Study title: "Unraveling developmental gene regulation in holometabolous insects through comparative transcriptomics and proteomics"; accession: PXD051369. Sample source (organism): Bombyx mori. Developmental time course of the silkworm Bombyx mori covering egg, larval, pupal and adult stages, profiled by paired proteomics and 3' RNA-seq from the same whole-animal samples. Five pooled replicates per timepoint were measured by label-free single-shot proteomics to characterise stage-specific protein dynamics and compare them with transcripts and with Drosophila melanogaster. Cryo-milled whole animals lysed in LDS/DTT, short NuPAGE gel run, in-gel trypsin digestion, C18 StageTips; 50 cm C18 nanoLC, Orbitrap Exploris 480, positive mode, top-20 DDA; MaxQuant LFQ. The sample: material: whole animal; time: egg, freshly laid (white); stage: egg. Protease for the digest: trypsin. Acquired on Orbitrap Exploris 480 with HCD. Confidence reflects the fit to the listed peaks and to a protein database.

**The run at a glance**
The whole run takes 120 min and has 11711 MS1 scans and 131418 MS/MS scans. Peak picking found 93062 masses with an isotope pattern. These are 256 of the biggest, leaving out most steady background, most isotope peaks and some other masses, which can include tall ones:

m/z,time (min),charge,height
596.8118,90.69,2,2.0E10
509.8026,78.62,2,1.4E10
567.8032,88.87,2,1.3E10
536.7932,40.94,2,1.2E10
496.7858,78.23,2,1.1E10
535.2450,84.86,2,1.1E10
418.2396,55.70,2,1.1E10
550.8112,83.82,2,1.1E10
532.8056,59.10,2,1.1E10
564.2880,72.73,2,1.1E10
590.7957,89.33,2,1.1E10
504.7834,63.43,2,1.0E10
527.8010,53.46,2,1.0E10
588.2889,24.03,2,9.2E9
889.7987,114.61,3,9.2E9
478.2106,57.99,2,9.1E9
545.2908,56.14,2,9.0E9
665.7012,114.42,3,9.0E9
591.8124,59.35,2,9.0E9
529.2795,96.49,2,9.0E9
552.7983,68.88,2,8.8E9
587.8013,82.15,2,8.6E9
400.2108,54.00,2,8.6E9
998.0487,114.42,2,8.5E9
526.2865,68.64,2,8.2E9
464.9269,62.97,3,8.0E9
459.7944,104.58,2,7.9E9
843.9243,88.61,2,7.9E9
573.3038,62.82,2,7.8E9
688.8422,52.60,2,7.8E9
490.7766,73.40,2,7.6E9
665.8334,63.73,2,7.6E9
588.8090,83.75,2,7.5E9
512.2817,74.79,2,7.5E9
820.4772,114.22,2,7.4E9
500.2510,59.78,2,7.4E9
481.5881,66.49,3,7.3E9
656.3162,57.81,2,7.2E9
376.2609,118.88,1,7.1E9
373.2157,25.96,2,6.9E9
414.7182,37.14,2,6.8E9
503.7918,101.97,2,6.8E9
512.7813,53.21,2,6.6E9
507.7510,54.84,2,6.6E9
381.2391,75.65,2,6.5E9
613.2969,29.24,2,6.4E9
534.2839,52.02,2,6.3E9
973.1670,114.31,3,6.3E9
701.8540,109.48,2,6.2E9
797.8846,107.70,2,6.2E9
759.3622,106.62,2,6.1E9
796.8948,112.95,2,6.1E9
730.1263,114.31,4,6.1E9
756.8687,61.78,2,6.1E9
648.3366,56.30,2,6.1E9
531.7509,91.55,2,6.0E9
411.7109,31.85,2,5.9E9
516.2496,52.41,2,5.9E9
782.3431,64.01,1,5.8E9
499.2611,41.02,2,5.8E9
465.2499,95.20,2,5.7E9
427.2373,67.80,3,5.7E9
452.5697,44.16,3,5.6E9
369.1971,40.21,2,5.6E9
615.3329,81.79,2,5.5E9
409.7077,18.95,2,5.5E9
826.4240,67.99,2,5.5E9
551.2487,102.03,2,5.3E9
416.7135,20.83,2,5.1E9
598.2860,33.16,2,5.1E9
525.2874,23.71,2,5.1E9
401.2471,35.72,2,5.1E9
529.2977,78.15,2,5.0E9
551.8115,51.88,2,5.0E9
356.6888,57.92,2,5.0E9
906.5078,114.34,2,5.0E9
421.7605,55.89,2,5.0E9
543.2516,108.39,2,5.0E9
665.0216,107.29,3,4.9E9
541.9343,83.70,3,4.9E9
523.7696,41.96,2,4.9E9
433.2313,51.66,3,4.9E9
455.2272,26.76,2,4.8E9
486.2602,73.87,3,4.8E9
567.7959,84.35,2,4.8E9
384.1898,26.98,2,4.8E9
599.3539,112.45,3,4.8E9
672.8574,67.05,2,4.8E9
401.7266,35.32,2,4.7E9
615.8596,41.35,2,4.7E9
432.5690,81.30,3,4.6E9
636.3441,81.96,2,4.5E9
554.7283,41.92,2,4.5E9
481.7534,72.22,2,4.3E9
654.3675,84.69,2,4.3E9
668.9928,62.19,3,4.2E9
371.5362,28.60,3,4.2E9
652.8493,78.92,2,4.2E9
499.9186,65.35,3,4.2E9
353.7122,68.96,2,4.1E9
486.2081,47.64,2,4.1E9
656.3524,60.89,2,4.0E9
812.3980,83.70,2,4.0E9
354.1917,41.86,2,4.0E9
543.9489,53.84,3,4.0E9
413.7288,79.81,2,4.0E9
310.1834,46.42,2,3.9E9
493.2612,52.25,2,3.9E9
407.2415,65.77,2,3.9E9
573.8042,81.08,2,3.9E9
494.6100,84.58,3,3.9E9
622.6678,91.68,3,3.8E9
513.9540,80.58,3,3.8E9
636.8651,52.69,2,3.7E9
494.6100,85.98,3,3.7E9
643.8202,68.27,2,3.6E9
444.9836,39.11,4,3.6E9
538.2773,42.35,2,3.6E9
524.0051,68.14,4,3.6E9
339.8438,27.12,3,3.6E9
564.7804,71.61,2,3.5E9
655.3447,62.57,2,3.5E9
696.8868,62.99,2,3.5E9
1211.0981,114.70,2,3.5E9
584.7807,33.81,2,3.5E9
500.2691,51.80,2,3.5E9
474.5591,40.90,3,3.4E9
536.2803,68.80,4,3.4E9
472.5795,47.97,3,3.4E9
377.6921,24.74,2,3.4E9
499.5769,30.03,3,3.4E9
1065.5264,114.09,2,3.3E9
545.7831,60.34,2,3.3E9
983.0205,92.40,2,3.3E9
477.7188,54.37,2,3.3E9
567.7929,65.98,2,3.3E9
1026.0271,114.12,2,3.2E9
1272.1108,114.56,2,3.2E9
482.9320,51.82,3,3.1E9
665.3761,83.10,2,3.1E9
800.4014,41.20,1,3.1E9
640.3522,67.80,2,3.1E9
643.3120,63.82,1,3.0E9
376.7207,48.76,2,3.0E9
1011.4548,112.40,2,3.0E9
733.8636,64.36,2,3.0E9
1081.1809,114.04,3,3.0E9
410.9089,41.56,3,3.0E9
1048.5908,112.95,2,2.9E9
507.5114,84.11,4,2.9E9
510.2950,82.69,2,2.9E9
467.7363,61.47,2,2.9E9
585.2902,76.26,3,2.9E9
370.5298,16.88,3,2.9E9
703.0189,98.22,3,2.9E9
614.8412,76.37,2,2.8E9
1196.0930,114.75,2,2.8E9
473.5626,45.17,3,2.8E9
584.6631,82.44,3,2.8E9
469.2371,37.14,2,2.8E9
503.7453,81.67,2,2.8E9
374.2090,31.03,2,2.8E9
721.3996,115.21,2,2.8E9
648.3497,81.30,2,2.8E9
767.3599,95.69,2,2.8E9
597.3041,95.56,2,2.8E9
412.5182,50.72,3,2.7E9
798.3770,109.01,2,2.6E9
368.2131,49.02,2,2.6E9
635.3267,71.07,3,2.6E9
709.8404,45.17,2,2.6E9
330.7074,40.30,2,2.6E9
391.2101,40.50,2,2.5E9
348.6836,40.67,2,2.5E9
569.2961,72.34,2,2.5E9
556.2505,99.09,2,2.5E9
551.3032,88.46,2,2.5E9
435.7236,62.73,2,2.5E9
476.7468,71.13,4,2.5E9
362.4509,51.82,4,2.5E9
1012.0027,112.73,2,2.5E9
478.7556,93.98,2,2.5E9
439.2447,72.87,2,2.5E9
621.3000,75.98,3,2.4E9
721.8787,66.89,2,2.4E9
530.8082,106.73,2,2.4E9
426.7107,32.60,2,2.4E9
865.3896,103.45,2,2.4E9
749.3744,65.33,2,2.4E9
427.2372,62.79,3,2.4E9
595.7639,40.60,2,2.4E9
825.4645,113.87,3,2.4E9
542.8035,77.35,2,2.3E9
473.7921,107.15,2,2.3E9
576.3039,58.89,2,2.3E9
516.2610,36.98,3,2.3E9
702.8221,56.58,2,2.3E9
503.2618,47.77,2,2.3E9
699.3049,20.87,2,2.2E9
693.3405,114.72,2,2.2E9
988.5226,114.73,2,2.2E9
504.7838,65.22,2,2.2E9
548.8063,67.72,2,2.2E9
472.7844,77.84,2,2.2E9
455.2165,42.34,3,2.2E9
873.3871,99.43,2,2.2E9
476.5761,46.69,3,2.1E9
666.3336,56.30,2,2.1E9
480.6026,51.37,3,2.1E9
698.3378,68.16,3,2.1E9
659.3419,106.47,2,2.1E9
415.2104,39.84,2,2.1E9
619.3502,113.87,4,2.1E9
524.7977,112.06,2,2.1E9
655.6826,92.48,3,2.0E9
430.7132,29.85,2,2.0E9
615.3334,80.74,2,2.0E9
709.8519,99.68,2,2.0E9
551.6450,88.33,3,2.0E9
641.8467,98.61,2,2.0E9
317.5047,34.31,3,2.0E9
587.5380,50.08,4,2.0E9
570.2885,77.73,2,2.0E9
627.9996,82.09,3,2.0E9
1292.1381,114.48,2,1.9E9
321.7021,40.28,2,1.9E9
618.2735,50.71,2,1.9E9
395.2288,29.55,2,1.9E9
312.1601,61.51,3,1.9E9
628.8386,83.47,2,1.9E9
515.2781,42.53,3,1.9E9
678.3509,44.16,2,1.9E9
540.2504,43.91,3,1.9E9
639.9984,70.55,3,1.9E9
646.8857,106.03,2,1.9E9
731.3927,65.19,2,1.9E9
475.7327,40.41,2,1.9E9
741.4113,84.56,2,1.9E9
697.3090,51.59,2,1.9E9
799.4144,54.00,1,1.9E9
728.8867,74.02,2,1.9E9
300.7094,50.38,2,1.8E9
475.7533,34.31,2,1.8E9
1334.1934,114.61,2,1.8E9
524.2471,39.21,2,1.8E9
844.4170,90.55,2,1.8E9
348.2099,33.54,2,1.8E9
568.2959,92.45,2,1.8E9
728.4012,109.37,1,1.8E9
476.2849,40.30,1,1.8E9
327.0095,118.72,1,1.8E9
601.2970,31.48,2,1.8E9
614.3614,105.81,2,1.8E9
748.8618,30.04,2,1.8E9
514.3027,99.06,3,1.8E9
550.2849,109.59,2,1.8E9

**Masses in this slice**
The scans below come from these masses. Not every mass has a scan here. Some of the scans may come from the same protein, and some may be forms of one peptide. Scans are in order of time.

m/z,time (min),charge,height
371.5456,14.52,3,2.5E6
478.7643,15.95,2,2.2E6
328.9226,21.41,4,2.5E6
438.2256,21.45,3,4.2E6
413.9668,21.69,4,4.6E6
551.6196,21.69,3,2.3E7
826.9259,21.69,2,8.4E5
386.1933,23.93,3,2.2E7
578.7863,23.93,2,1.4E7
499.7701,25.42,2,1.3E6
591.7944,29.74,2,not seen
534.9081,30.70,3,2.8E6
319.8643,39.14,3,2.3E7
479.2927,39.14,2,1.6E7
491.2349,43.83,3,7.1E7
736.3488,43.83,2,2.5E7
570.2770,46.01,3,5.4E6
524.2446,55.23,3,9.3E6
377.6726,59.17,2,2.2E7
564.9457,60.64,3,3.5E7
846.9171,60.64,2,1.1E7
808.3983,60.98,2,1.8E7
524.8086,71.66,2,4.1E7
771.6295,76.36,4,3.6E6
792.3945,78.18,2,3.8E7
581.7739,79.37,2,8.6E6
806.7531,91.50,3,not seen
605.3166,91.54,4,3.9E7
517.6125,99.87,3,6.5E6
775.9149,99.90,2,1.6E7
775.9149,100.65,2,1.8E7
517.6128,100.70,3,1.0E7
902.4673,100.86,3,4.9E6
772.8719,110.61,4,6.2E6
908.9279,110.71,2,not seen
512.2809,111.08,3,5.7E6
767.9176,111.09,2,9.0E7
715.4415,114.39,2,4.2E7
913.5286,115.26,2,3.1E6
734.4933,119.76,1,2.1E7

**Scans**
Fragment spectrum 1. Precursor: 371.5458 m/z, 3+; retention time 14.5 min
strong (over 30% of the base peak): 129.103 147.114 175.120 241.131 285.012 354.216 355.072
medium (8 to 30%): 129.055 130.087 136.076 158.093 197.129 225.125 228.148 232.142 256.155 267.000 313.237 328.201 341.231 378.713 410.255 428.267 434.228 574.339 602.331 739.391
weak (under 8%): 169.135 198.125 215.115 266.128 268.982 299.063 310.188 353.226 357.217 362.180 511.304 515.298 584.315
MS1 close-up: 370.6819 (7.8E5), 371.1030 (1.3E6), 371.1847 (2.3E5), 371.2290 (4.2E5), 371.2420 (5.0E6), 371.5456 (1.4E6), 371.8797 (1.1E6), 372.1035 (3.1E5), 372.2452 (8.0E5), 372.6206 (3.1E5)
Assignments:
- y1 +K, 147.114
- y4 +HQV, 511.304
- y4++, 256.155
- b2 +RA, 228.148
- b3 +L, 341.231
- b4 +S, 428.267
- b5 +S, 515.298
- b6 +S, 602.331
- b7 +H, 739.391
- b8++ +Q, 434.228
- y1-H2O, 129.103
- y1-NH3, 130.087
- y3-NH3, 357.217
- b4-H2O, 410.255
- b6-H2O, 584.315
- a3, 313.237
- a6, 574.339
Likeliest peptide: RALSSSHQVK - confident, 99%
From: Delta-aminolevulinic acid dehydratase (692373, A0A8R2G9E3)

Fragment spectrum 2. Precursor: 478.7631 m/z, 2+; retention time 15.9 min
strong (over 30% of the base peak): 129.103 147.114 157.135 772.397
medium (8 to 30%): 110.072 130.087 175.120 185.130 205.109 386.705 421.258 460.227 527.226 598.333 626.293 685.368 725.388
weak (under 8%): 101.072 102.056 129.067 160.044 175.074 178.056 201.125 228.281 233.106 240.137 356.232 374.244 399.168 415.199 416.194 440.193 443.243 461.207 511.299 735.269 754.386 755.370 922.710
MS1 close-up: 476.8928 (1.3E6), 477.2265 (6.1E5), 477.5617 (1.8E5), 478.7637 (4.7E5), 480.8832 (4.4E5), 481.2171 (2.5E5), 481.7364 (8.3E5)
Compared with scan 1, the neutral mass is about 156.10 Da lighter. Recurring here: that scan's y1 and y4. Shifted by that mass: scan 1's b3 to 185.130 (b2 here).
Assignments:
- y1 +K, 147.114
- y3 +QV, 374.244
- y4 +H, 511.299
- y5 +S, 598.333
- y6 +S, 685.368
- y7 +S, 772.397
- y7++, 386.705
- y8++ +L, 443.243
- b2 +AL, 185.130
- y1-H2O, 129.103
- y1-NH3, 130.087
- y3-H2O, 356.232
- y7-H2O, 754.386
- y7-NH3, 755.370
- a2, 157.135
- int(SS), 175.074
- int(LS), 201.125
- int(SSSH), 399.168
- int(SSHQ), 440.193
- Imm-Q, 101.072
- Imm-H, 110.072
Likeliest peptide: ALSSSHQVK - confident, 99%
From: Delta-aminolevulinic acid dehydratase (692373, A0A8R2G9E3)

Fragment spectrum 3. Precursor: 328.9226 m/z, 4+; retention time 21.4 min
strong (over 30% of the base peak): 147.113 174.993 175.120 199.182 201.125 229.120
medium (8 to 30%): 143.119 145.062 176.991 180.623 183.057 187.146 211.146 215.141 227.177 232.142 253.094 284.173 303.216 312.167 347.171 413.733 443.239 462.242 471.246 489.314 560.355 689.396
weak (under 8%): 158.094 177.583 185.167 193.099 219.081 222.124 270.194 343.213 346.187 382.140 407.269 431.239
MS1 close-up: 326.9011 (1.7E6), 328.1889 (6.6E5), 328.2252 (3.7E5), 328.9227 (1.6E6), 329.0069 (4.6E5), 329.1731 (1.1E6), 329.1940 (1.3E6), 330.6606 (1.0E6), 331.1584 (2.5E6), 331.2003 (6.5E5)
Assignments:
- y1 +R, 175.120
- y2 +K, 303.216
- y4 +SV, 489.314
- y5 +A, 560.355
- y6 +E, 689.396
- y7++ +H, 413.733
- y8++ +D, 471.246
- b2 +SG, 145.062
- y1-NH3, 158.094
- y8-H2O++, 462.242
- int(DHE), 382.140
Likeliest peptide: SGGGIDHEASVKR - confident, 99%
From: Delta-aminolevulinic acid dehydratase (692373, A0A8R2G9E3)

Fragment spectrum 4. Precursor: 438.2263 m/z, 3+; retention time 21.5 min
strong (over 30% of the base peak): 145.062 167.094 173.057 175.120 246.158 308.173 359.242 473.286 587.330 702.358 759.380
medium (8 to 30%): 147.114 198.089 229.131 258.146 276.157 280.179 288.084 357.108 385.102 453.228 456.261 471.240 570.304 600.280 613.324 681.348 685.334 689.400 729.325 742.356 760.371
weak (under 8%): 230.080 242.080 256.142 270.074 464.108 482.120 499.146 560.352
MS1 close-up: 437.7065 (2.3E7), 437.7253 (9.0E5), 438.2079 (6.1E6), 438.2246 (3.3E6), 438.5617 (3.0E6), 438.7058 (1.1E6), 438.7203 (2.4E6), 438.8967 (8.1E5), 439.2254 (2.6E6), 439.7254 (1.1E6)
The same neutral mass as scan 3, at another charge and at about the same time. The peaks in common include that scan's b2, y1, y5, y6 and y8++.
Assignments:
- y1 +R, 175.120
- y5, 560.352
- y6 +E, 689.400
- y8++ +DH, 471.240
- y12++, 613.324
- b2 +SG, 145.062
Likeliest peptide: SGGGIDHEASVKR - confident, 99%
From: Delta-aminolevulinic acid dehydratase (692373, A0A8R2G9E3)

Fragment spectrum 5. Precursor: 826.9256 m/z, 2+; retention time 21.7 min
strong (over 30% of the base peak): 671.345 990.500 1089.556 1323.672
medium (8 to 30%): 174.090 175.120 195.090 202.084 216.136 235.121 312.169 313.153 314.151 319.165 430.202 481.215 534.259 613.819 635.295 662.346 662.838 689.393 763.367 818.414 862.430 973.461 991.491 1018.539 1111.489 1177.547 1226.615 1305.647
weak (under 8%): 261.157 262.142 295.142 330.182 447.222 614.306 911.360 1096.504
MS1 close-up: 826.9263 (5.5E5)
Assignments:
- y2 +DK, 262.142
- y3 +G, 319.165
- y4 +Q, 447.222
- y5 +S, 534.259
- y6 +T, 635.295
- y7 +Q, 763.367
- y8 +V, 862.430
- y9 +Q, 990.500
- y10 +V, 1089.556
- y11 +H, 1226.615
- y11++, 613.819
- y12 +P, 1323.672
- y12++, 662.346
- b2 +NS, 202.084
- b3 +K, 330.182
- b9, 1018.539
- y4-NH3, 430.202
- y9-NH3, 973.461
- y12-H2O, 1305.647
- b3-H2O, 312.169
- b3-NH3, 313.153
- a2, 174.090
- precursor-NH3++, 818.414
- int(SK), 216.136
- int(PH), 235.121
Likeliest peptide: NSKPHVQVQTSQGDK - confident, 99%
From: Delta-aminolevulinic acid dehydratase (692373, A0A8R2G9E3)

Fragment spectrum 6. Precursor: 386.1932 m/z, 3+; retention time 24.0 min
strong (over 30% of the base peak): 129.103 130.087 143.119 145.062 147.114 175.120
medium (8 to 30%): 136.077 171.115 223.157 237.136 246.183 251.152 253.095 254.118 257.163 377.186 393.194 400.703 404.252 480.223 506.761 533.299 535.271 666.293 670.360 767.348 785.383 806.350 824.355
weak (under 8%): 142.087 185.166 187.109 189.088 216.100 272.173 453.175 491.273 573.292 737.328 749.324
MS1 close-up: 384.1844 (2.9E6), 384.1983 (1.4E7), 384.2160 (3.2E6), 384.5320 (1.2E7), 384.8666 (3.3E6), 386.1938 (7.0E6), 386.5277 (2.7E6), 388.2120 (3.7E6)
Relative to scan 4, this peptide measures about 156.10 Da lighter. Shared peaks include scan 4's b2. Shifted by that mass, divided by the ion's charge: that scan's y5 to 404.252 (y4 here), y6 to 533.299 (y5 here), y8++ to 393.194 (y7++ here), y12++ to 535.271 (y11++ here).
Assignments:
- y1 +K, 147.114
- y2 +V, 246.183
- y4 +AS, 404.252
- y5 +E, 533.299
- y6 +H, 670.360
- y7 +D, 785.383
- y7++, 393.194
- y10++ +GGI, 506.761
- y11++ +G, 535.271
- b2 +SG, 145.062
- b9, 824.355
- y1-H2O, 129.103
- y1-NH3, 130.087
- b9-H2O, 806.350
- int(GI-CO), 143.119
- int(GI), 171.115
- int(SV), 187.109
- int(DH), 253.095
- int(DHEA), 453.175
Likeliest peptide: SGGGIDHEASVK - confident, 99%
From: Delta-aminolevulinic acid dehydratase (692373, A0A8R2G9E3)

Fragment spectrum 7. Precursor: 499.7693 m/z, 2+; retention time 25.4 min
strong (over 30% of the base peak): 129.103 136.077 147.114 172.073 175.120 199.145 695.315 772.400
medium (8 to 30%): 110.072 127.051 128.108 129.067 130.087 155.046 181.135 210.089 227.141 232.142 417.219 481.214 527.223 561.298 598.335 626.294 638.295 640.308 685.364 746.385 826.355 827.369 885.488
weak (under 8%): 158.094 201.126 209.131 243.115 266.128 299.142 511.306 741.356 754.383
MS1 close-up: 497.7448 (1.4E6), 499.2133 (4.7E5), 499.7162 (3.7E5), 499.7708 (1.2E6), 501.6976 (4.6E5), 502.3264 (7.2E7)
Against scan 2, this peptide measures about 42.01 Da heavier. Shared peaks include that scan's y1, y4, y5, y6 and y7. Moved by the same mass: that scan's b2 to 227.141.
Assignments:
- y1 +K, 147.114
- y4 +HQV, 511.306
- y5 +S, 598.335
- y6 +S, 685.364
- y7 +S, 772.400
- y8 +L, 885.488
- b2 +[Acetyl]-AL, 227.141
- y1-H2O, 129.103
- y1-NH3, 130.087
- y7-H2O, 754.383
- b2-H2O, 209.131
- a2, 199.145
- int(LS), 201.126
- int(HQ), 266.128
- Imm-H, 110.072
Likeliest peptide: [Acetyl]-ALSSSHQVK - likely, 80%; another sequence or form - unlikely, 20%
From: Delta-aminolevulinic acid dehydratase (692373, A0A8R2G9E3), if the peptide is right

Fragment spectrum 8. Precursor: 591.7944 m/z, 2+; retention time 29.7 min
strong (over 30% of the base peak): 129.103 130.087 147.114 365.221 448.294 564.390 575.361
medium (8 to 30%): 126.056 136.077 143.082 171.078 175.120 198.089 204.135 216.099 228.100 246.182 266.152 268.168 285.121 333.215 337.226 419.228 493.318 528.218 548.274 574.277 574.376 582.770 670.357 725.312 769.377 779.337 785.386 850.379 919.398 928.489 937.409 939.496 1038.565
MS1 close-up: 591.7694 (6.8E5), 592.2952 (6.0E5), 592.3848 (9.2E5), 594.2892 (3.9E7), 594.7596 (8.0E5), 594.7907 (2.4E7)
Relative to scan 6, the neutral mass is about 26.02 Da heavier. The peaks in common include that scan's y1, y2, y6 and y7. Moved by the same mass: scan 6's b2 to 171.078, b9 to 850.379.
Assignments:
- y1 +K, 147.114
- y2 +V, 246.182
- y3 +S, 333.215
- y6 +HEA, 670.357
- y7 +D, 785.386
- b2 +[Delta:H(2)C(2)]-SG, 171.078
- b3 +G, 228.100
- b4 +G, 285.121
- b8, 779.337
- b9 +A, 850.379
- b10 +S, 937.409
- y1-H2O, 129.103
- y1-NH3, 130.087
- b10-H2O, 919.398
- a2, 143.082
Likeliest peptide: [Delta:H(2)C(2)]-SGGGIDHEASVK - likely, 75%; another sequence or form - unlikely, 25%
From: Delta-aminolevulinic acid dehydratase (692373, A0A8R2G9E3), if the peptide is right

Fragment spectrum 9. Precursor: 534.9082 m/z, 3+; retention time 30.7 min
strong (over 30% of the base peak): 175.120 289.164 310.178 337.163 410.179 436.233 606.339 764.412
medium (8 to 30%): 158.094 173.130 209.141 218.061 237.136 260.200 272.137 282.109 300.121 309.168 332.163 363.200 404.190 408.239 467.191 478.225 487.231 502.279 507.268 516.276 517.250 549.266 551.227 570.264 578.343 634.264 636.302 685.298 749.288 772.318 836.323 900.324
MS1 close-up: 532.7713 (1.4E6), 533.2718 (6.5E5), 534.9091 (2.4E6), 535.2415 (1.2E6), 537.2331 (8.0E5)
Assignments:
- y1 +R, 175.120
- y2 +N, 289.164
- y3 +D, 404.190
- y4 +M[Oxidation], 551.227
- y7 +SDM[Oxidation], 900.324
- b4, 337.163
- b5 +V, 436.233
- b7 +VA, 606.339
- y1-NH3, 158.094
- y2-NH3, 272.137
- y4-CH4SO, 487.231
- y5-CH4SO, 634.264
- y6-CH4SO, 749.288
- y7-CH4SO, 836.323
- a4, 309.168
- a5, 408.239
- a7, 578.343
- int(HV-CO), 209.141
- int(HV), 237.136
- int(PSD-H2O), 282.109
- int(PSD), 300.121
Likeliest peptide: AGAHVVAPSDM[Oxidation]M[Oxidation]DNR - confident, 99%
From: Delta-aminolevulinic acid dehydratase (692373, A0A8R2G9E3)

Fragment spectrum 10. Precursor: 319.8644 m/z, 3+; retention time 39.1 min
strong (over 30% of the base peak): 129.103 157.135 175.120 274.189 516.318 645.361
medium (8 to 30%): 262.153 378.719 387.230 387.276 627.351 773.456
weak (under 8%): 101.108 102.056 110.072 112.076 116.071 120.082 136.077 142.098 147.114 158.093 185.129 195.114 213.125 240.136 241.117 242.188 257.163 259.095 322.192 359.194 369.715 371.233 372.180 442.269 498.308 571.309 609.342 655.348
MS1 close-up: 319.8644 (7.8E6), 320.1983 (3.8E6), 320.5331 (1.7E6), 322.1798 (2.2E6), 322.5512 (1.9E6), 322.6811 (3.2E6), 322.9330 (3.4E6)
Assignments:
- y1 +R, 175.120
- y2 +V, 274.189
- y3 +L, 387.276
- y4 +E, 516.318
- y5 +E, 645.361
- y6 +K, 773.456
- y6++, 387.230
- b2 +AI, 185.129
- b4 +KE, 442.269
- b5 +E, 571.309
- y1-NH3, 158.093
- y2-NH3, 257.163
- y4-H2O, 498.308
- y5-H2O, 627.351
- y6-NH3++, 378.719
- b4-NH3++, 213.125
- a2, 157.135
- int(IK), 242.188
- int(EE), 259.095
- int(IKE), 371.233
- int(EEL), 372.180
- Imm-K, 101.108
- Imm-E, 102.056
Likeliest peptide: AIKEELVR - confident, 99%
From: Delta-aminolevulinic acid dehydratase (692373, A0A8R2G9E3)

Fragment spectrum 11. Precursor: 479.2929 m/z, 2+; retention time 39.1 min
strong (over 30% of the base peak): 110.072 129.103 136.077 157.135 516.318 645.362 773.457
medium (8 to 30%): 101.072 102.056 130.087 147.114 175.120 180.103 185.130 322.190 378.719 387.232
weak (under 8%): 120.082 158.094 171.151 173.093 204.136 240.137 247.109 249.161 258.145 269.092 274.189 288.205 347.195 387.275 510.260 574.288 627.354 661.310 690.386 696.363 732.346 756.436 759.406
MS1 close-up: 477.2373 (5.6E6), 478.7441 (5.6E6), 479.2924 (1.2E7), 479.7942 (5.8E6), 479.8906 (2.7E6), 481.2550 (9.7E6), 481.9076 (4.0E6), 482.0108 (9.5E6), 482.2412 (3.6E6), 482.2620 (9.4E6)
Same neutral mass as scan 10, in a different charge state and at about the same time. The peaks in common include that scan's b2, y1, y2, y3, y4, y5, y6 and y6++.
Assignments:
- y1 +R, 175.120
- y2 +V, 274.189
- y3 +L, 387.275
- y4 +E, 516.318
- y5 +E, 645.362
- y6 +K, 773.457
- y6++, 387.232
- b2 +AI, 185.130
- y1-NH3, 158.094
- y5-H2O, 627.354
- y6-NH3, 756.436
- y6-NH3++, 378.719
- a2, 157.135
- int(KE-H2O), 240.137
- int(KE), 258.145
- Imm-E, 102.056
Likeliest peptide: AIKEELVR - confident, 99%
From: Delta-aminolevulinic acid dehydratase (692373, A0A8R2G9E3)

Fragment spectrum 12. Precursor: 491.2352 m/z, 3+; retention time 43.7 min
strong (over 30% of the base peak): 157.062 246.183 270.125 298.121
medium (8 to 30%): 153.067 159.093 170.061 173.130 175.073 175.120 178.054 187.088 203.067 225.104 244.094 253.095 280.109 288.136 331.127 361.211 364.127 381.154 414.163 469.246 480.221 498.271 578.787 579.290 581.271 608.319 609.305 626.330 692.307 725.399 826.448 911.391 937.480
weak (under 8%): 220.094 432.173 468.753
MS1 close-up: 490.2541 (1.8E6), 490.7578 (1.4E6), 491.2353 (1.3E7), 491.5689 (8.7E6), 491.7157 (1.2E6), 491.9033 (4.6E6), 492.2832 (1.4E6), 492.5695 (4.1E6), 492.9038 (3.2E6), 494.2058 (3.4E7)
Assignments:
- y2 +VK, 246.183
- y3 +D, 361.211
- y4 +H, 498.271
- y5 +Q, 626.330
- y6 +V, 725.399
- y7 +T, 826.448
- y10++ +SDQ, 578.787
- y5-H2O, 608.319
- y5-NH3, 609.305
- y8-NH3, 937.480
- y8-H2O++, 468.753
- y8-NH3++, 469.246
- b2-H2O, 298.121
- a2, 288.136
- int(SD-CO), 175.073
- int(SD), 203.067
- int(DQ), 244.094
- int(HD), 253.095
- int(SDQ), 331.127
- int(QHD), 381.154
- int(SDQT), 432.173
- int(VQHD), 480.221
- Imm-W, 159.093
- y10++ isotope, 579.290
Likeliest peptide: EWSDQTVQHDVK - confident, 99%
From: Delta-aminolevulinic acid dehydratase (692373, A0A8R2G9E3)

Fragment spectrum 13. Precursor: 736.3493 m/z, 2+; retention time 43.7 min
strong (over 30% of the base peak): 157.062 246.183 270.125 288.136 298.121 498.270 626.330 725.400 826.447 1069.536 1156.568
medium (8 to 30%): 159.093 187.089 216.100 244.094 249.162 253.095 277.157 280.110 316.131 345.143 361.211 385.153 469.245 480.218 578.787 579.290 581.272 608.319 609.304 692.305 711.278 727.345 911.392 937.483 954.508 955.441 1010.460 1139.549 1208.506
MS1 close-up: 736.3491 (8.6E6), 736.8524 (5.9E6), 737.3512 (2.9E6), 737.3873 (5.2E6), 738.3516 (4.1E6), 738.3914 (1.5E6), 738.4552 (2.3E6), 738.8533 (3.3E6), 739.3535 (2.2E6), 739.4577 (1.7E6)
Same neutral mass as scan 12, in a different charge state and at about the same time. The peaks in common include scan 12's y2, y3, y4, y5, y6, y7 and y10++.
Assignments:
- y2 +VK, 246.183
- y3 +D, 361.211
- y4 +H, 498.270
- y5 +Q, 626.330
- y6 +V, 725.400
- y7 +T, 826.447
- y8 +Q, 954.508
- y9 +D, 1069.536
- y10 +S, 1156.568
- y10++, 578.787
- b2 +EW, 316.131
- y5-H2O, 608.319
- y5-NH3, 609.304
- y8-NH3, 937.483
- y8-NH3++, 469.245
- y10-NH3, 1139.549
- b2-H2O, 298.121
- b3-H2O, 385.153
- b10-H2O, 1208.506
- a2, 288.136
- precursor-H2O++, 727.345
- int(DQ-CO), 216.100
- int(DQ), 244.094
- int(HD), 253.095
- int(DQT), 345.143
- Imm-W, 159.093
- y10++ isotope, 579.290
Likeliest peptide: EWSDQTVQHDVK - confident, 99%
From: Delta-aminolevulinic acid dehydratase (692373, A0A8R2G9E3)

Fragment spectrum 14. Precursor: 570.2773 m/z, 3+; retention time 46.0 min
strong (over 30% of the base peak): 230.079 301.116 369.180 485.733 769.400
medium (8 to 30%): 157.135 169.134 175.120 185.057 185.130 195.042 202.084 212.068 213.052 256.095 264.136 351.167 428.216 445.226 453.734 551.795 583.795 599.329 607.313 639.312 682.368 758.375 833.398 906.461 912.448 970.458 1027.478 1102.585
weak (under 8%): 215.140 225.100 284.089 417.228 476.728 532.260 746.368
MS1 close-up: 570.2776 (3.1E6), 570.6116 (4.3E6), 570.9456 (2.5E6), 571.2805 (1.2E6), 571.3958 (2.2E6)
Assignments:
- y1 +R, 175.120
- y5, 599.329
- y6 +M[Oxidation], 746.368
- y7 +S, 833.398
- y8 +H, 970.458
- y8++, 485.733
- y10++ +PV, 583.795
- b2 +DN, 230.079
- b3 +A, 301.116
- y6-CH4SO, 682.368
- y7-CH4SO, 769.400
- y8-CH4SO, 906.461
- y8-CH4SO++, 453.734
- y8-H2O++, 476.728
- y10-CH4SO, 1102.585
- y10-CH4SO++, 551.795
- y11-H2O++, 639.312
- b2-H2O, 212.068
- b2-NH3, 213.052
- b3-NH3, 284.089
- a2, 202.084
- int(AI-CO), 157.135
- int(AI), 185.130
- int(HS), 225.100
- int(NAIE), 428.216
Likeliest peptide: DNAIEPVHSM[Oxidation]PNVNR - confident, 99%
From: Delta-aminolevulinic acid dehydratase (692373, A0A8R2G9E3)

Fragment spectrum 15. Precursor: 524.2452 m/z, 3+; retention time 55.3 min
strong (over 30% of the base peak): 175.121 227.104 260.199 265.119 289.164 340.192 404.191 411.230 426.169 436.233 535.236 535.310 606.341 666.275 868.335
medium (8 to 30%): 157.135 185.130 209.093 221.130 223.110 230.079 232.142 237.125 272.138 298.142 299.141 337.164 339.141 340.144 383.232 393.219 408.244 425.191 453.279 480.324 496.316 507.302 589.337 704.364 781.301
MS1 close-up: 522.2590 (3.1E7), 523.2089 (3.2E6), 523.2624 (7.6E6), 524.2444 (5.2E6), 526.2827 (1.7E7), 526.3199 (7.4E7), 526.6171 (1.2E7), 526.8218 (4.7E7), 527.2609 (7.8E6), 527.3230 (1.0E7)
Relative to scan 9, the neutral mass is about 31.99 Da lighter. Recurring here: that scan's b4, b5, b7, y1, y2 and y3. Moved by the same mass: scan 9's y7 to 868.335.
Assignments:
- y1 +R, 175.121
- y2 +N, 289.164
- y3 +D, 404.191
- y4 +M, 535.236
- y5 +M, 666.275
- y6 +D, 781.301
- y7 +S, 868.335
- b4, 337.164
- b5 +V, 436.233
- b7 +VA, 606.341
- y2-NH3, 272.138
Likeliest peptide: AGAHVVAPSDMMDNR - confident, 99%
From: Delta-aminolevulinic acid dehydratase (692373, A0A8R2G9E3)

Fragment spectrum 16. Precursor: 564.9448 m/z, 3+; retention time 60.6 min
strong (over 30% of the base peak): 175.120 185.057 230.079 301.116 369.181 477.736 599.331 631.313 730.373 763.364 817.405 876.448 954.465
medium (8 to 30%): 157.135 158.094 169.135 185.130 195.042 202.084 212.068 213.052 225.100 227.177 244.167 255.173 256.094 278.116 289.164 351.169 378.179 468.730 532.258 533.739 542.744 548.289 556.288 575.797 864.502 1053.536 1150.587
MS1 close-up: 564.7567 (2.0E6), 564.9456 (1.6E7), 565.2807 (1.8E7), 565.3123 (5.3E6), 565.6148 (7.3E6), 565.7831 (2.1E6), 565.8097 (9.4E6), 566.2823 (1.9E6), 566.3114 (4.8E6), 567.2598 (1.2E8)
Relative to scan 14, the neutral mass is about 16.00 Da lighter. The peaks in common include that scan's b2, b3, y1 and y5. Shifted by that mass, divided by the ion's charge: scan 14's y6 to 730.373, y7 to 817.405, y8 to 954.465, y8++ to 477.736, y10++ to 575.797.
Assignments:
- y1 +R, 175.120
- y2 +N, 289.164
- y5 +PNV, 599.331
- y6 +M, 730.373
- y7 +S, 817.405
- y8 +H, 954.465
- y8++, 477.736
- y9 +V, 1053.536
- y10 +P, 1150.587
- y10++, 575.797
- b2 +DN, 230.079
- b3 +A, 301.116
- y1-NH3, 158.094
- y8-H2O++, 468.730
- y11-H2O++, 631.313
- b2-H2O, 212.068
- b2-NH3, 213.052
- a2, 202.084
- int(AI-CO), 157.135
- int(AI), 185.130
- int(HS), 225.100
Likeliest peptide: DNAIEPVHSMPNVNR - confident, 99%
From: Delta-aminolevulinic acid dehydratase (692373, A0A8R2G9E3)

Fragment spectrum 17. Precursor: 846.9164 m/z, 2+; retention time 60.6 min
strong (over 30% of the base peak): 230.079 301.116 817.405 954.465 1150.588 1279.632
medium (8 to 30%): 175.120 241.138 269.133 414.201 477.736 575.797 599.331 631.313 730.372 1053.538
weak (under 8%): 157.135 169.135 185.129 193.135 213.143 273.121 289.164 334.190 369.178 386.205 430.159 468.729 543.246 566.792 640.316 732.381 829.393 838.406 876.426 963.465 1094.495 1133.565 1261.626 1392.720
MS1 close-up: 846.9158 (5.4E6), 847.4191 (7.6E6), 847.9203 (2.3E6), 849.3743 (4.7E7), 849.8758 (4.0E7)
Same neutral mass as scan 16, at another charge and at about the same time. Recurring here: scan 16's y5, y6, y7, y8, y8++, y9, y10 and y10++.
Assignments:
- y1 +R, 175.120
- y2 +N, 289.164
- y5 +PNV, 599.331
- y6 +M, 730.372
- y7 +S, 817.405
- y8 +H, 954.465
- y8++, 477.736
- y9 +V, 1053.538
- y10 +P, 1150.588
- y10++, 575.797
- y11 +E, 1279.632
- y11++, 640.316
- y12 +I, 1392.720
- y13++ +A, 732.381
- b2 +DN, 230.079
- b3 +A, 301.116
- b4 +I, 414.201
- b5 +E, 543.246
- b8 +PVH, 876.426
- b9 +S, 963.465
- b10 +M, 1094.495
- y8-H2O++, 468.729
- y10-NH3, 1133.565
- y10-H2O++, 566.792
- y11-H2O, 1261.626
- y11-H2O++, 631.313
- a3, 273.121
- a4, 386.205
- precursor-NH3++, 838.406
- int(AI-CO), 157.135
- int(AI), 185.129
- int(PVH), 334.190
Likeliest peptide: DNAIEPVHSMPNVNR - confident, 99%
From: Delta-aminolevulinic acid dehydratase (692373, A0A8R2G9E3)

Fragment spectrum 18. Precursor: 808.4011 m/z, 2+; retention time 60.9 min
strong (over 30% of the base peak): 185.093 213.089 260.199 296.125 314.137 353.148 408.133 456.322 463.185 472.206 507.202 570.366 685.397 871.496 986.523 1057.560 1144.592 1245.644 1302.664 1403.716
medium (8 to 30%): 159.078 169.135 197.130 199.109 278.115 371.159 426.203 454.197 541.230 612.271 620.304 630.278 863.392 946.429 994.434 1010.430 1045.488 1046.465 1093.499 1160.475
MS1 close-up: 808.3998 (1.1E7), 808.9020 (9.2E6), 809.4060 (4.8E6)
Assignments:
- y2 +IK, 260.199
- y4 +PV, 456.322
- y5 +N, 570.366
- y6 +D, 685.397
- y8 +SV, 871.496
- y9 +D, 986.523
- y10 +A, 1057.560
- y11 +S, 1144.592
- y12 +T, 1245.644
- y13 +G, 1302.664
- y14 +T, 1403.716
- b2 +DP, 213.089
- b3 +T, 314.137
- b4 +G, 371.159
- b5 +T, 472.206
- b7 +SA, 630.278
- b12, 1160.475
- b3-H2O, 296.125
- b4-H2O, 353.148
- b5-H2O, 454.197
- b6-H2O, 541.230
- b7-H2O, 612.271
- a2, 185.093
- int(TG), 159.078
- int(PV-CO), 169.135
- int(PV), 197.130
- int(PT), 199.109
- int(VDNP), 426.203
Likeliest peptide: DPTGTSADSVDNPVIK - confident, 99%
From: Delta-aminolevulinic acid dehydratase (692373, A0A8R2G9E3)

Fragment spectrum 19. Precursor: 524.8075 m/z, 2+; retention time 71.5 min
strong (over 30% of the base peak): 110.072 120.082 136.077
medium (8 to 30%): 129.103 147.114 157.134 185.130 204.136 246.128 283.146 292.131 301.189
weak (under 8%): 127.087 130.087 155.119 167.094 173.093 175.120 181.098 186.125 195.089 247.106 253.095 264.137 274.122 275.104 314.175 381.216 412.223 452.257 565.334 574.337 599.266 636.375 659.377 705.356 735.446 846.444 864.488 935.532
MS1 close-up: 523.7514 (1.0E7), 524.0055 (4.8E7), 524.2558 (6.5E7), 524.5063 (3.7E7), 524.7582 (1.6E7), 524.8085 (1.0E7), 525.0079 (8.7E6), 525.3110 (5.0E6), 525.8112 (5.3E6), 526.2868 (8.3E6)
Assignments:
- y1 +K, 147.114
- y3 +YA, 381.216
- y4 +A, 452.257
- y5 +L, 565.334
- y6 +A, 636.375
- y7 +V, 735.446
- y8 +E, 864.488
- y9 +A, 935.532
- b2 +IA, 185.130
- b3 +E, 314.175
- y1-H2O, 129.103
- y1-NH3, 130.087
- a2, 157.134
- Imm-Y, 136.077
Likeliest peptide: IAEVALAYAK - confident, 99%
From: Delta-aminolevulinic acid dehydratase (692373, A0A8R2G9E3)

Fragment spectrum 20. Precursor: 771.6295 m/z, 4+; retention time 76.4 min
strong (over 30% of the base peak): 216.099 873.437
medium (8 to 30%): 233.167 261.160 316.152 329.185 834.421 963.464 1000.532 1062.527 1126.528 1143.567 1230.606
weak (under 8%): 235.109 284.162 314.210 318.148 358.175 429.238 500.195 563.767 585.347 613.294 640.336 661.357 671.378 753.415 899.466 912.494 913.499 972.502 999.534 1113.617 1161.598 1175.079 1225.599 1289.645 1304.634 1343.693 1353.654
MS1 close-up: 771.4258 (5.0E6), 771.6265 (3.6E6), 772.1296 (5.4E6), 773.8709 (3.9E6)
Assignments:
- y7, 834.421
- y8 +E, 963.464
- y9 +Y, 1126.528
- y9++, 563.767
- y10 +V, 1225.599
- y11 +Q, 1353.654
- y20++, 1175.079
- y23++ +STA, 1304.634
- b2 +SQ, 216.099
- b3 +I, 329.185
- y8-CH4SO, 899.466
- y9-CH4SO, 1062.527
- y10-CH4SO, 1161.598
- int(FS), 235.109
Likeliest peptide: SQIFSTASDNQHTVTIQVYEGERPM[Oxidation]TK - probable, 90%
From: Delta-aminolevulinic acid dehydratase (692373, A0A8R2G9E3)
Likely interfering peptide: SLISGNVPDATDINK/2 at m/z 772.41, with y2 261.160, b3 314.210, y6 661.357, b7 671.378, y8 873.437, y9 972.502, y11 1143.567, y12 1230.606, y13 1343.693

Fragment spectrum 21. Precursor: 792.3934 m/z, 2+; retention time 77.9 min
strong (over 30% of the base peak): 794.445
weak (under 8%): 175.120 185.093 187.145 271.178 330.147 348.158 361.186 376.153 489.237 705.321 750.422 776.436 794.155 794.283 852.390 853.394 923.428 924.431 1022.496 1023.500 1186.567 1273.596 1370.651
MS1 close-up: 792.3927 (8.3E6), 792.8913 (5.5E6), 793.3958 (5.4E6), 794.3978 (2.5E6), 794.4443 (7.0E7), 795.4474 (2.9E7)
Assignments:
- y1 +R, 175.120
- y3 +GE, 361.186
- y6 +TQD, 705.321
- y7 +F, 852.390
- y8 +A, 923.428
- y9 +V, 1022.496
- a2, 187.145
Likeliest peptide: ITPSYVAFTQDGER - probable, 90%
From: Delta-aminolevulinic acid dehydratase (692373, A0A8R2G9E3)

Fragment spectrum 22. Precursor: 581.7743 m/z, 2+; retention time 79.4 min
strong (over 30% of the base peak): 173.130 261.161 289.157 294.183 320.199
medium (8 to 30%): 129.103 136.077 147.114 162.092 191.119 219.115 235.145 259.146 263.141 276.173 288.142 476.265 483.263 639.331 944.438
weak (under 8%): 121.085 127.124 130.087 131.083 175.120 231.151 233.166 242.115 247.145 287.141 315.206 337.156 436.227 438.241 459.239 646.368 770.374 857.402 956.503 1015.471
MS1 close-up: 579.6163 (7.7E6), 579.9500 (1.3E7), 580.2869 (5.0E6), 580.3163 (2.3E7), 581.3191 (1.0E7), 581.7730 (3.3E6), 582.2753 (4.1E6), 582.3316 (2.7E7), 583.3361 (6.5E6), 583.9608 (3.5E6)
Assignments:
- y1 +R, 175.120
- y4 +GPF, 476.265
- y5 +Y, 639.331
- y6 +M, 770.374
- y7 +S, 857.402
- y8 +S, 944.438
- y9 +A, 1015.471
- b2 +FA, 219.115
- y4-NH3, 459.239
- a2, 191.119
- Imm-Y, 136.077
Likeliest peptide: FASSMYGPFR - confident, 99%
From: Delta-aminolevulinic acid dehydratase (692373, A0A8R2G9E3)

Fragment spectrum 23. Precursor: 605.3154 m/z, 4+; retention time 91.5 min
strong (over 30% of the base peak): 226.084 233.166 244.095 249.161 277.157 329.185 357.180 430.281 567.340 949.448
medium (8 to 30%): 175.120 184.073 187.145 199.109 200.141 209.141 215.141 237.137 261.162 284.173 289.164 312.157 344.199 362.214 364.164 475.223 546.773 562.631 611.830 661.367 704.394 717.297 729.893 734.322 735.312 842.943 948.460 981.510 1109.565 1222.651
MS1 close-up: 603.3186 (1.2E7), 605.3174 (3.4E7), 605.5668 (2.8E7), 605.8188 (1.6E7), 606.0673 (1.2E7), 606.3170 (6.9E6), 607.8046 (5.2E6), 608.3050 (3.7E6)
Assignments:
- y1 +R, 175.120
- y4 +AAL, 430.281
- y5 +H, 567.340
- y5++, 284.173
- y6 +H, 704.394
- y9 +GGY, 981.510
- y10 +Q, 1109.565
- y11 +L, 1222.651
- y11++, 611.830
- y12++ +V, 661.367
- y13++ +H, 729.893
- y15++ +PE, 842.943
- b2 +[Acetyl]-SN, 244.095
- b3 +L, 357.180
- y10-NH3++, 546.773
- b2-H2O, 226.084
- a3, 329.185
- int(LT-CO), 187.145
- int(TP), 199.109
- int(HV-CO), 209.141
- int(LT), 215.141
- int(HV), 237.137
- int(LY-CO), 249.161
- int(LY), 277.157
- int(PEH), 364.164
Likeliest peptide: [Acetyl]-SNLYLTPEHVLQGGYHHAALR - confident, 99%
From: Delta-aminolevulinic acid dehydratase (692373, A0A8R2G9E3)

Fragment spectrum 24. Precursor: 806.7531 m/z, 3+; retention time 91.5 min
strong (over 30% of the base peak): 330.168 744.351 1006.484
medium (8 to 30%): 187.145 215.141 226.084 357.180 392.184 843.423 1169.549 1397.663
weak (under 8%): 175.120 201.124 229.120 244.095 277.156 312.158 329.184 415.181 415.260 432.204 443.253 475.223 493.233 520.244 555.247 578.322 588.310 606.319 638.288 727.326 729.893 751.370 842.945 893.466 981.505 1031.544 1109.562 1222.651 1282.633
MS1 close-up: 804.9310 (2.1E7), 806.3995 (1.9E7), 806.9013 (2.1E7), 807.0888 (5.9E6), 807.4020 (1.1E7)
The same neutral mass as scan 23, in a different charge state and at about the same time. Shared peaks include scan 23's b2, b3, y1, y9, y10, y11, y13++ and y15++.
Assignments:
- y1 +R, 175.120
- y9, 981.505
- y10 +Q, 1109.562
- y11 +L, 1222.651
- y13++ +HV, 729.893
- y15++ +PE, 842.945
- y16++ +T, 893.466
- y18++ +YL, 1031.544
- b2 +[Acetyl]-SN, 244.095
- b3 +L, 357.180
- b4 +Y, 520.244
- b2-H2O, 226.084
- a3, 329.184
Likeliest peptide: [Acetyl]-SNLYLTPEHVLQGGYHHAALR - confident, 99%
From: Delta-aminolevulinic acid dehydratase (692373, A0A8R2G9E3)
Likely interfering peptide: TIDLYYVPGSAPC[Carbamidomethyl]R/2 at m/z 806.40, with b2 215.141, b3 330.168, y3 432.204, b4 443.253, b5 606.319, y7 744.351, y8 843.423, y9 1006.484, y10 1169.549, y11 1282.633, y12 1397.663

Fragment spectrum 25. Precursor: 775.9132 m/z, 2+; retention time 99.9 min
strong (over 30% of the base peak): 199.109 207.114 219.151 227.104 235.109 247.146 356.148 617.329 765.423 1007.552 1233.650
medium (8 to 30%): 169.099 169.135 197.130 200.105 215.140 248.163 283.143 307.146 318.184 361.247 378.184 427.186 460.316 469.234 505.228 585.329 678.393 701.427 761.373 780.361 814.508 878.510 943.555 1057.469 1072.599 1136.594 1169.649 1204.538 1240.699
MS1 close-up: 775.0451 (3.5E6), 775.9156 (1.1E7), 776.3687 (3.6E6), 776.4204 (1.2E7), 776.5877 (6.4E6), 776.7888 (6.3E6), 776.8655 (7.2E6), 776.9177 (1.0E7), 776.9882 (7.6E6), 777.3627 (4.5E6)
Assignments:
- y2 +TK, 248.163
- y3 +L, 361.247
- y4 +V, 460.316
- y6 +AM[Oxidation], 678.393
- y7 +S, 765.423
- y8 +I, 878.510
- y9 +E, 1007.552
- y10 +E, 1136.594
- y11 +P, 1233.650
- y11++, 617.329
- b2 +VF, 247.146
- b3 +A, 318.184
- y7-CH4SO, 701.427
- y8-CH4SO, 814.508
- y9-CH4SO, 943.555
- y10-CH4SO, 1072.599
- y11-CH4SO, 1169.649
- y11-CH4SO++, 585.329
- a2, 219.151
- int(AP), 169.099
- int(LT-H2O), 197.130
- int(PE-CO), 199.109
- int(LT), 215.140
- int(PE), 227.104
- int(PEE), 356.148
- int(APEE), 427.186
- int(PEEI), 469.234
Likeliest peptide: VFAPEEISAM[Oxidation]VLTK - confident, 99%
From: Delta-aminolevulinic acid dehydratase (692373, A0A8R2G9E3)

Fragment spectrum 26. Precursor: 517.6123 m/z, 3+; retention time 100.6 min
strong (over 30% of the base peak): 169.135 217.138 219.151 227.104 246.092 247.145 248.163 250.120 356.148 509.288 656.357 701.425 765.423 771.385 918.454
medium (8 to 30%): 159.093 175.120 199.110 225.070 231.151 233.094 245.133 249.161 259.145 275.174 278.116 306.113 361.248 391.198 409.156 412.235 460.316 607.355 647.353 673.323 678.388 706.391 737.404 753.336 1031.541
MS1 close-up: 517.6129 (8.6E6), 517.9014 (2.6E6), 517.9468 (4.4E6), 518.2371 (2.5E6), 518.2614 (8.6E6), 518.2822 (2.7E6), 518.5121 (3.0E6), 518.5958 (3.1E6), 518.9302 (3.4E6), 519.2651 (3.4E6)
Same neutral mass as scan 25, at another charge. The peaks in common include scan 25's b2, y2, y3, y4, y6 and y7.
Assignments:
- y2 +TK, 248.163
- y3 +L, 361.248
- y4 +V, 460.316
- y5 +M[Oxidation], 607.355
- y6 +A, 678.388
- y7 +S, 765.423
- b2 +VF, 247.145
- b6, 673.323
- y7-CH4SO, 701.425
- a2, 219.151
- int(SAM[Oxidation]), 306.113
- int(PEE), 356.148
Likeliest peptide: VFAPEEISAM[Oxidation]VLTK - confident, 99%
From: Delta-aminolevulinic acid dehydratase (692373, A0A8R2G9E3)

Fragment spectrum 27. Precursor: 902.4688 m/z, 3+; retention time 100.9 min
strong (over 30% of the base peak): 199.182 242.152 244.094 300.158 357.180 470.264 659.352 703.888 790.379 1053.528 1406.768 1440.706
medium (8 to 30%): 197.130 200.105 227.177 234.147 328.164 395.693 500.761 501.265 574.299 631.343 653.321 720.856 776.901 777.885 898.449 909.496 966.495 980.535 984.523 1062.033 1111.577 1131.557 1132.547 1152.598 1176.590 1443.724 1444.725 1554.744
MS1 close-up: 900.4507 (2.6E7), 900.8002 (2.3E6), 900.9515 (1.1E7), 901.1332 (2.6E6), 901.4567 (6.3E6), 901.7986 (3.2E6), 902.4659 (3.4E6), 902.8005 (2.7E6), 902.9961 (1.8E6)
Assignments:
- y8, 966.495
- y9 +S, 1053.528
- y10 +V, 1152.598
- y12 +YQ, 1443.724
- b5, 653.321
- b6 +H, 790.379
- b6++, 395.693
- b8++ +PL, 500.761
- b9++ +F, 574.299
- b8++ isotope, 501.265
- y12 isotope, 1444.725
Likeliest peptide: DRFPHHPLFIYQVSGEYELISR isolated at M+2 - probable, 85%; DRFPHHPLFIYQ[Deamidated]VSGEYELISR isolated at M+1 - unlikely, 5%
Deamidation and a 13C precursor both add about 1 Da.
From: Delta-aminolevulinic acid dehydratase (692373, A0A8R2G9E3)

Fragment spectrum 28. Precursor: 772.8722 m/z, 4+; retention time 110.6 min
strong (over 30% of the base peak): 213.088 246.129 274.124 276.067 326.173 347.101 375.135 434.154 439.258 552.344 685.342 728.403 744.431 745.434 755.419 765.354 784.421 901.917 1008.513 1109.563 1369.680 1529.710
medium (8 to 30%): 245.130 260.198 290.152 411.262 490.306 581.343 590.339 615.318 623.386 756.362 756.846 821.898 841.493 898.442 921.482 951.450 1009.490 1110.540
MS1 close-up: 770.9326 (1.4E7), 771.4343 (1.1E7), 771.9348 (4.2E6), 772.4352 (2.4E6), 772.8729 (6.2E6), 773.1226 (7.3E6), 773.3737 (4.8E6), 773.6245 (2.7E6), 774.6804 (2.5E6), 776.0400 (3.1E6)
Assignments:
- y2 +LK, 260.198
- y5 +C[Carbamidomethyl]GL, 590.339
- y7 +GH, 784.421
- y8 +H, 921.482
- y9 +S, 1008.513
- y10 +T, 1109.563
- y12 +PY, 1369.680
- y12++, 685.342
- y13 +C[Carbamidomethyl], 1529.710
- y13++, 765.354
- y14++ +L, 821.898
- y15++ +C[Carbamidomethyl], 901.917
- y16++ +V, 951.450
- b3 +AAF, 290.152
- b6 +PDL, 615.318
- b7 +L, 728.403
- b8 +I, 841.493
- y13-H2O++, 756.362
- y13-NH3++, 756.846
- int(PD), 213.088
- int(FP), 245.130
- int(C[Carbamidomethyl]L-CO), 246.129
- int(C[Carbamidomethyl]L), 274.124
- int(C[Carbamidomethyl]D), 276.067
- int(PDL), 326.173
- int(C[Carbamidomethyl]DV), 375.135
- int(C[Carbamidomethyl]LC[Carbamidomethyl]), 434.154
- int(PDLL), 439.258
- int(PDLLI), 552.344
Likeliest peptide: AAFPDLLIAC[Carbamidomethyl]DVC[Carbamidomethyl]LC[Carbamidomethyl]PYTSHGHC[Carbamidomethyl]GLLK - confident, 99%
From: Delta-aminolevulinic acid dehydratase (692373, A0A8R2G9E3)

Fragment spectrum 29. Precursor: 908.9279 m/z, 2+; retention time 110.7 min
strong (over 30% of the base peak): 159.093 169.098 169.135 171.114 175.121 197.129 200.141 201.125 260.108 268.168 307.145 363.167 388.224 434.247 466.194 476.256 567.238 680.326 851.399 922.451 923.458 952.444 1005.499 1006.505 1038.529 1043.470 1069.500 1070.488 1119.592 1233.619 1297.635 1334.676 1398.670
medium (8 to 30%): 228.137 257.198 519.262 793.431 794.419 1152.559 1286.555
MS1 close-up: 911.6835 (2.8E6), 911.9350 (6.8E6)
Assignments:
- y1 +R, 175.121
- y3 +C[Carbamidomethyl]M, 466.194
- y4 +T, 567.238
- y5 +L, 680.326
- y7 +EI, 922.451
- y8 +M[Oxidation], 1069.500
- y8-CH4SO, 1005.499
- y7 isotope, 923.458
- y8-CH4SO isotope, 1006.505
Likeliest peptide: ASMQTNLM[Oxidation]EILTC[Carbamidomethyl]MR isolated at M+2 - probable, 85%; another sequence or form - unlikely, 15%
From: Delta-aminolevulinic acid dehydratase (692373, A0A8R2G9E3)

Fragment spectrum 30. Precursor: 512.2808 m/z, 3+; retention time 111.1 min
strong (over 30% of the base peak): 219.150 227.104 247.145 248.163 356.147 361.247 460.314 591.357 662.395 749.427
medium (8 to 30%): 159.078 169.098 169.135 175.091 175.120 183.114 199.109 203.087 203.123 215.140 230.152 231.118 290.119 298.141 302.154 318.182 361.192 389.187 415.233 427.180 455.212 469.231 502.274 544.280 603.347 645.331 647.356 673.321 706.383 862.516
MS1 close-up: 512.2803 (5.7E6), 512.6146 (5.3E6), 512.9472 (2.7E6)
Against scan 25, this peptide measures about 15.99 Da lighter. Shared peaks include that scan's b2, b3, y2, y3 and y4. Moved by the same mass: scan 25's y6 to 662.395, y7 to 749.427, y8 to 862.516.
Assignments:
- y2 +TK, 248.163
- y3 +L, 361.247
- y4 +V, 460.314
- y5 +M, 591.357
- y6 +A, 662.395
- y7 +S, 749.427
- y8 +I, 862.516
- b2 +VF, 247.145
- b3 +A, 318.182
- b4 +P, 415.233
- b5 +E, 544.280
- b6 +E, 673.321
- y2-H2O, 230.152
- a2, 219.150
- a6, 645.331
- int(SA), 159.078
- int(AP), 169.098
- int(AM-CO), 175.091
- int(PE-CO), 199.109
- int(AM), 203.087
- int(MV-CO), 203.123
- int(LT), 215.140
- int(PE), 227.104
- int(MV), 231.118
- int(SAM), 290.119
- int(APE), 298.141
- int(AMV), 302.154
- int(PEE), 356.147
- int(SAMV), 389.187
- int(PEEI), 469.231
Likeliest peptide: VFAPEEISAMVLTK - confident, 99%
From: Delta-aminolevulinic acid dehydratase (692373, A0A8R2G9E3)

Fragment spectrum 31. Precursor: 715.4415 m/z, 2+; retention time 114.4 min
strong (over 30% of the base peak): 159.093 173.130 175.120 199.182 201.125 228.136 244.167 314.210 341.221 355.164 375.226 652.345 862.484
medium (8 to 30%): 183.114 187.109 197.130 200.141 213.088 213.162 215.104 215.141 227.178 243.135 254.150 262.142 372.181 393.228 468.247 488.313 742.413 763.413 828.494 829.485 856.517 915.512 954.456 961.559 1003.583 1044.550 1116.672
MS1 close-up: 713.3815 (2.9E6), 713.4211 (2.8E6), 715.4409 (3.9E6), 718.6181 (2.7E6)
Assignments:
- y2 +PK, 244.167
- y8, 856.517
- y9 +F, 1003.583
- y10 +I, 1116.672
- b2 +SI, 201.125
- b3 +L, 314.210
- b2-H2O, 183.114
- a2, 173.130
Likeliest peptide: SILIFGIVETLPK - probable, 90%
From: Delta-aminolevulinic acid dehydratase (692373, A0A8R2G9E3)

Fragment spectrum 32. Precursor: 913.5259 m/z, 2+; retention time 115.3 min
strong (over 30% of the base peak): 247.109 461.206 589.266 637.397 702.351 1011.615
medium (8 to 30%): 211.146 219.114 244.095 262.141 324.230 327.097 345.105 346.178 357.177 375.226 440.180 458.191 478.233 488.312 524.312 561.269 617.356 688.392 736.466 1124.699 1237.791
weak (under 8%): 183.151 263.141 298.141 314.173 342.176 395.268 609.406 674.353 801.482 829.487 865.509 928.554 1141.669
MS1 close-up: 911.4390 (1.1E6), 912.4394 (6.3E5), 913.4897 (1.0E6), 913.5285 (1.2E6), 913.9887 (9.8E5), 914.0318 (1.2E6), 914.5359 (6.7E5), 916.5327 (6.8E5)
Assignments:
- y3 +VEK, 375.226
- y4 +L, 488.312
- y5 +E, 617.356
- y6 +A, 688.392
- y7 +L, 801.482
- y9 +PL, 1011.615
- y10 +I, 1124.699
- y11 +L, 1237.791
- b2 +[Delta:H(2)C(2)]-YG, 247.109
- b3 +V, 346.178
- b4 +D, 461.206
- b5 +Q, 589.266
- b6 +L, 702.351
- a2, 219.114
- a5, 561.269
- a6, 674.353
- int(IP-CO), 183.151
- int(IP), 211.146
- int(DQ), 244.095
- int(LAE), 314.173
- int(LIP), 324.230
- int(DQL), 357.177
- int(PLLA), 395.268
- int(PLLAE), 524.312
- int(PLLAEL), 637.397
Likeliest peptide: [Delta:H(2)C(2)]-YGVDQLIPLLAELVEK - probable, 90%
From: Delta-aminolevulinic acid dehydratase (692373, A0A8R2G9E3)

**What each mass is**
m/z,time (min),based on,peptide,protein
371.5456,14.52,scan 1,RALSSSHQVK,Delta-aminolevulinic acid dehydratase (A0A8R2G9E3)
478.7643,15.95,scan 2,ALSSSHQVK,Delta-aminolevulinic acid dehydratase (A0A8R2G9E3)
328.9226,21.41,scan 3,SGGGIDHEASVKR,Delta-aminolevulinic acid dehydratase (A0A8R2G9E3)
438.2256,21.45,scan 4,SGGGIDHEASVKR,Delta-aminolevulinic acid dehydratase (A0A8R2G9E3)
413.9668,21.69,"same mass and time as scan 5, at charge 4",NSKPHVQVQTSQGDK,Delta-aminolevulinic acid dehydratase (A0A8R2G9E3)
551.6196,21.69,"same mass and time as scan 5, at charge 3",NSKPHVQVQTSQGDK,Delta-aminolevulinic acid dehydratase (A0A8R2G9E3)
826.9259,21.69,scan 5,NSKPHVQVQTSQGDK,Delta-aminolevulinic acid dehydratase (A0A8R2G9E3)
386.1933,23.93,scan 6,SGGGIDHEASVK,Delta-aminolevulinic acid dehydratase (A0A8R2G9E3)
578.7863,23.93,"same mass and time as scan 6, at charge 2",SGGGIDHEASVK,Delta-aminolevulinic acid dehydratase (A0A8R2G9E3)
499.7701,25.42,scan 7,[Acetyl]-ALSSSHQVK (uncertain),"Delta-aminolevulinic acid dehydratase (A0A8R2G9E3), if the peptide is right"
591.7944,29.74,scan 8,[Delta:H(2)C(2)]-SGGGIDHEASVK (uncertain),"Delta-aminolevulinic acid dehydratase (A0A8R2G9E3), if the peptide is right"
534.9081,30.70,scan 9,AGAHVVAPSDM[Oxidation]M[Oxidation]DNR,Delta-aminolevulinic acid dehydratase (A0A8R2G9E3)
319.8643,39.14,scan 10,AIKEELVR,Delta-aminolevulinic acid dehydratase (A0A8R2G9E3)
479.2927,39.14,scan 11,AIKEELVR,Delta-aminolevulinic acid dehydratase (A0A8R2G9E3)
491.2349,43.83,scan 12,EWSDQTVQHDVK,Delta-aminolevulinic acid dehydratase (A0A8R2G9E3)
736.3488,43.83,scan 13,EWSDQTVQHDVK,Delta-aminolevulinic acid dehydratase (A0A8R2G9E3)
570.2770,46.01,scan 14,DNAIEPVHSM[Oxidation]PNVNR,Delta-aminolevulinic acid dehydratase (A0A8R2G9E3)
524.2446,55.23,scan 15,AGAHVVAPSDMMDNR,Delta-aminolevulinic acid dehydratase (A0A8R2G9E3)
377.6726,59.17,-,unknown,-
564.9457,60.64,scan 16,DNAIEPVHSMPNVNR,Delta-aminolevulinic acid dehydratase (A0A8R2G9E3)
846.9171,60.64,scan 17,DNAIEPVHSMPNVNR,Delta-aminolevulinic acid dehydratase (A0A8R2G9E3)
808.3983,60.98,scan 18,DPTGTSADSVDNPVIK,Delta-aminolevulinic acid dehydratase (A0A8R2G9E3)
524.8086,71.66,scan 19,IAEVALAYAK,Delta-aminolevulinic acid dehydratase (A0A8R2G9E3)
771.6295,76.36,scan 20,SQIFSTASDNQHTVTIQVYEGERPM[Oxidation]TK,Delta-aminolevulinic acid dehydratase (A0A8R2G9E3)
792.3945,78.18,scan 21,ITPSYVAFTQDGER,Delta-aminolevulinic acid dehydratase (A0A8R2G9E3)
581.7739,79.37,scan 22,FASSMYGPFR,Delta-aminolevulinic acid dehydratase (A0A8R2G9E3)
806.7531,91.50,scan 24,[Acetyl]-SNLYLTPEHVLQGGYHHAALR,Delta-aminolevulinic acid dehydratase (A0A8R2G9E3)
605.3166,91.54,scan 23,[Acetyl]-SNLYLTPEHVLQGGYHHAALR,Delta-aminolevulinic acid dehydratase (A0A8R2G9E3)
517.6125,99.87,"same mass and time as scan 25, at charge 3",VFAPEEISAM[Oxidation]VLTK,Delta-aminolevulinic acid dehydratase (A0A8R2G9E3)
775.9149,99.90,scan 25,VFAPEEISAM[Oxidation]VLTK,Delta-aminolevulinic acid dehydratase (A0A8R2G9E3)
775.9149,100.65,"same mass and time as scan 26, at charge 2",VFAPEEISAM[Oxidation]VLTK,Delta-aminolevulinic acid dehydratase (A0A8R2G9E3)
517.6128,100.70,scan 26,VFAPEEISAM[Oxidation]VLTK,Delta-aminolevulinic acid dehydratase (A0A8R2G9E3)
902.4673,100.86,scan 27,DRFPHHPLFIYQVSGEYELISR isolated at M+2,Delta-aminolevulinic acid dehydratase (A0A8R2G9E3)
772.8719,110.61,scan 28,AAFPDLLIAC[Carbamidomethyl]DVC[Carbamidomethyl]LC[Carbamidomethyl]PYTSHGHC[Carbamidomethyl]GLLK,Delta-aminolevulinic acid dehydratase (A0A8R2G9E3)
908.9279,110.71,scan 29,ASMQTNLM[Oxidation]EILTC[Carbamidomethyl]MR isolated at M+2,Delta-aminolevulinic acid dehydratase (A0A8R2G9E3)
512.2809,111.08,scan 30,VFAPEEISAMVLTK,Delta-aminolevulinic acid dehydratase (A0A8R2G9E3)
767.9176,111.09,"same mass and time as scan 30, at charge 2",VFAPEEISAMVLTK,Delta-aminolevulinic acid dehydratase (A0A8R2G9E3)
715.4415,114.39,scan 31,SILIFGIVETLPK,Delta-aminolevulinic acid dehydratase (A0A8R2G9E3)
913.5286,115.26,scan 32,[Delta:H(2)C(2)]-YGVDQLIPLLAELVEK,Delta-aminolevulinic acid dehydratase (A0A8R2G9E3)
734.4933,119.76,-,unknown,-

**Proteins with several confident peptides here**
- Scans 1, 2, 3, 4, 5, 6, 9, 10, 11, 12, 13, 14, 15, 16, 17, 18, 19, 20, 21, 22, 23, 24, 25, 26, 27, 28, 29, 30, 31 and 32: 21 peptides of Delta-aminolevulinic acid dehydratase (692373, A0A8R2G9E3). These scans cover residues 2-22, 46-76, 80-108, 115-179, 182-189, 205-214, 271-292, 297-311, 366-379, 407-418, 428-456, 601-610 and 752-778 of its 960 residues. Scans 7 and 8 may belong here too.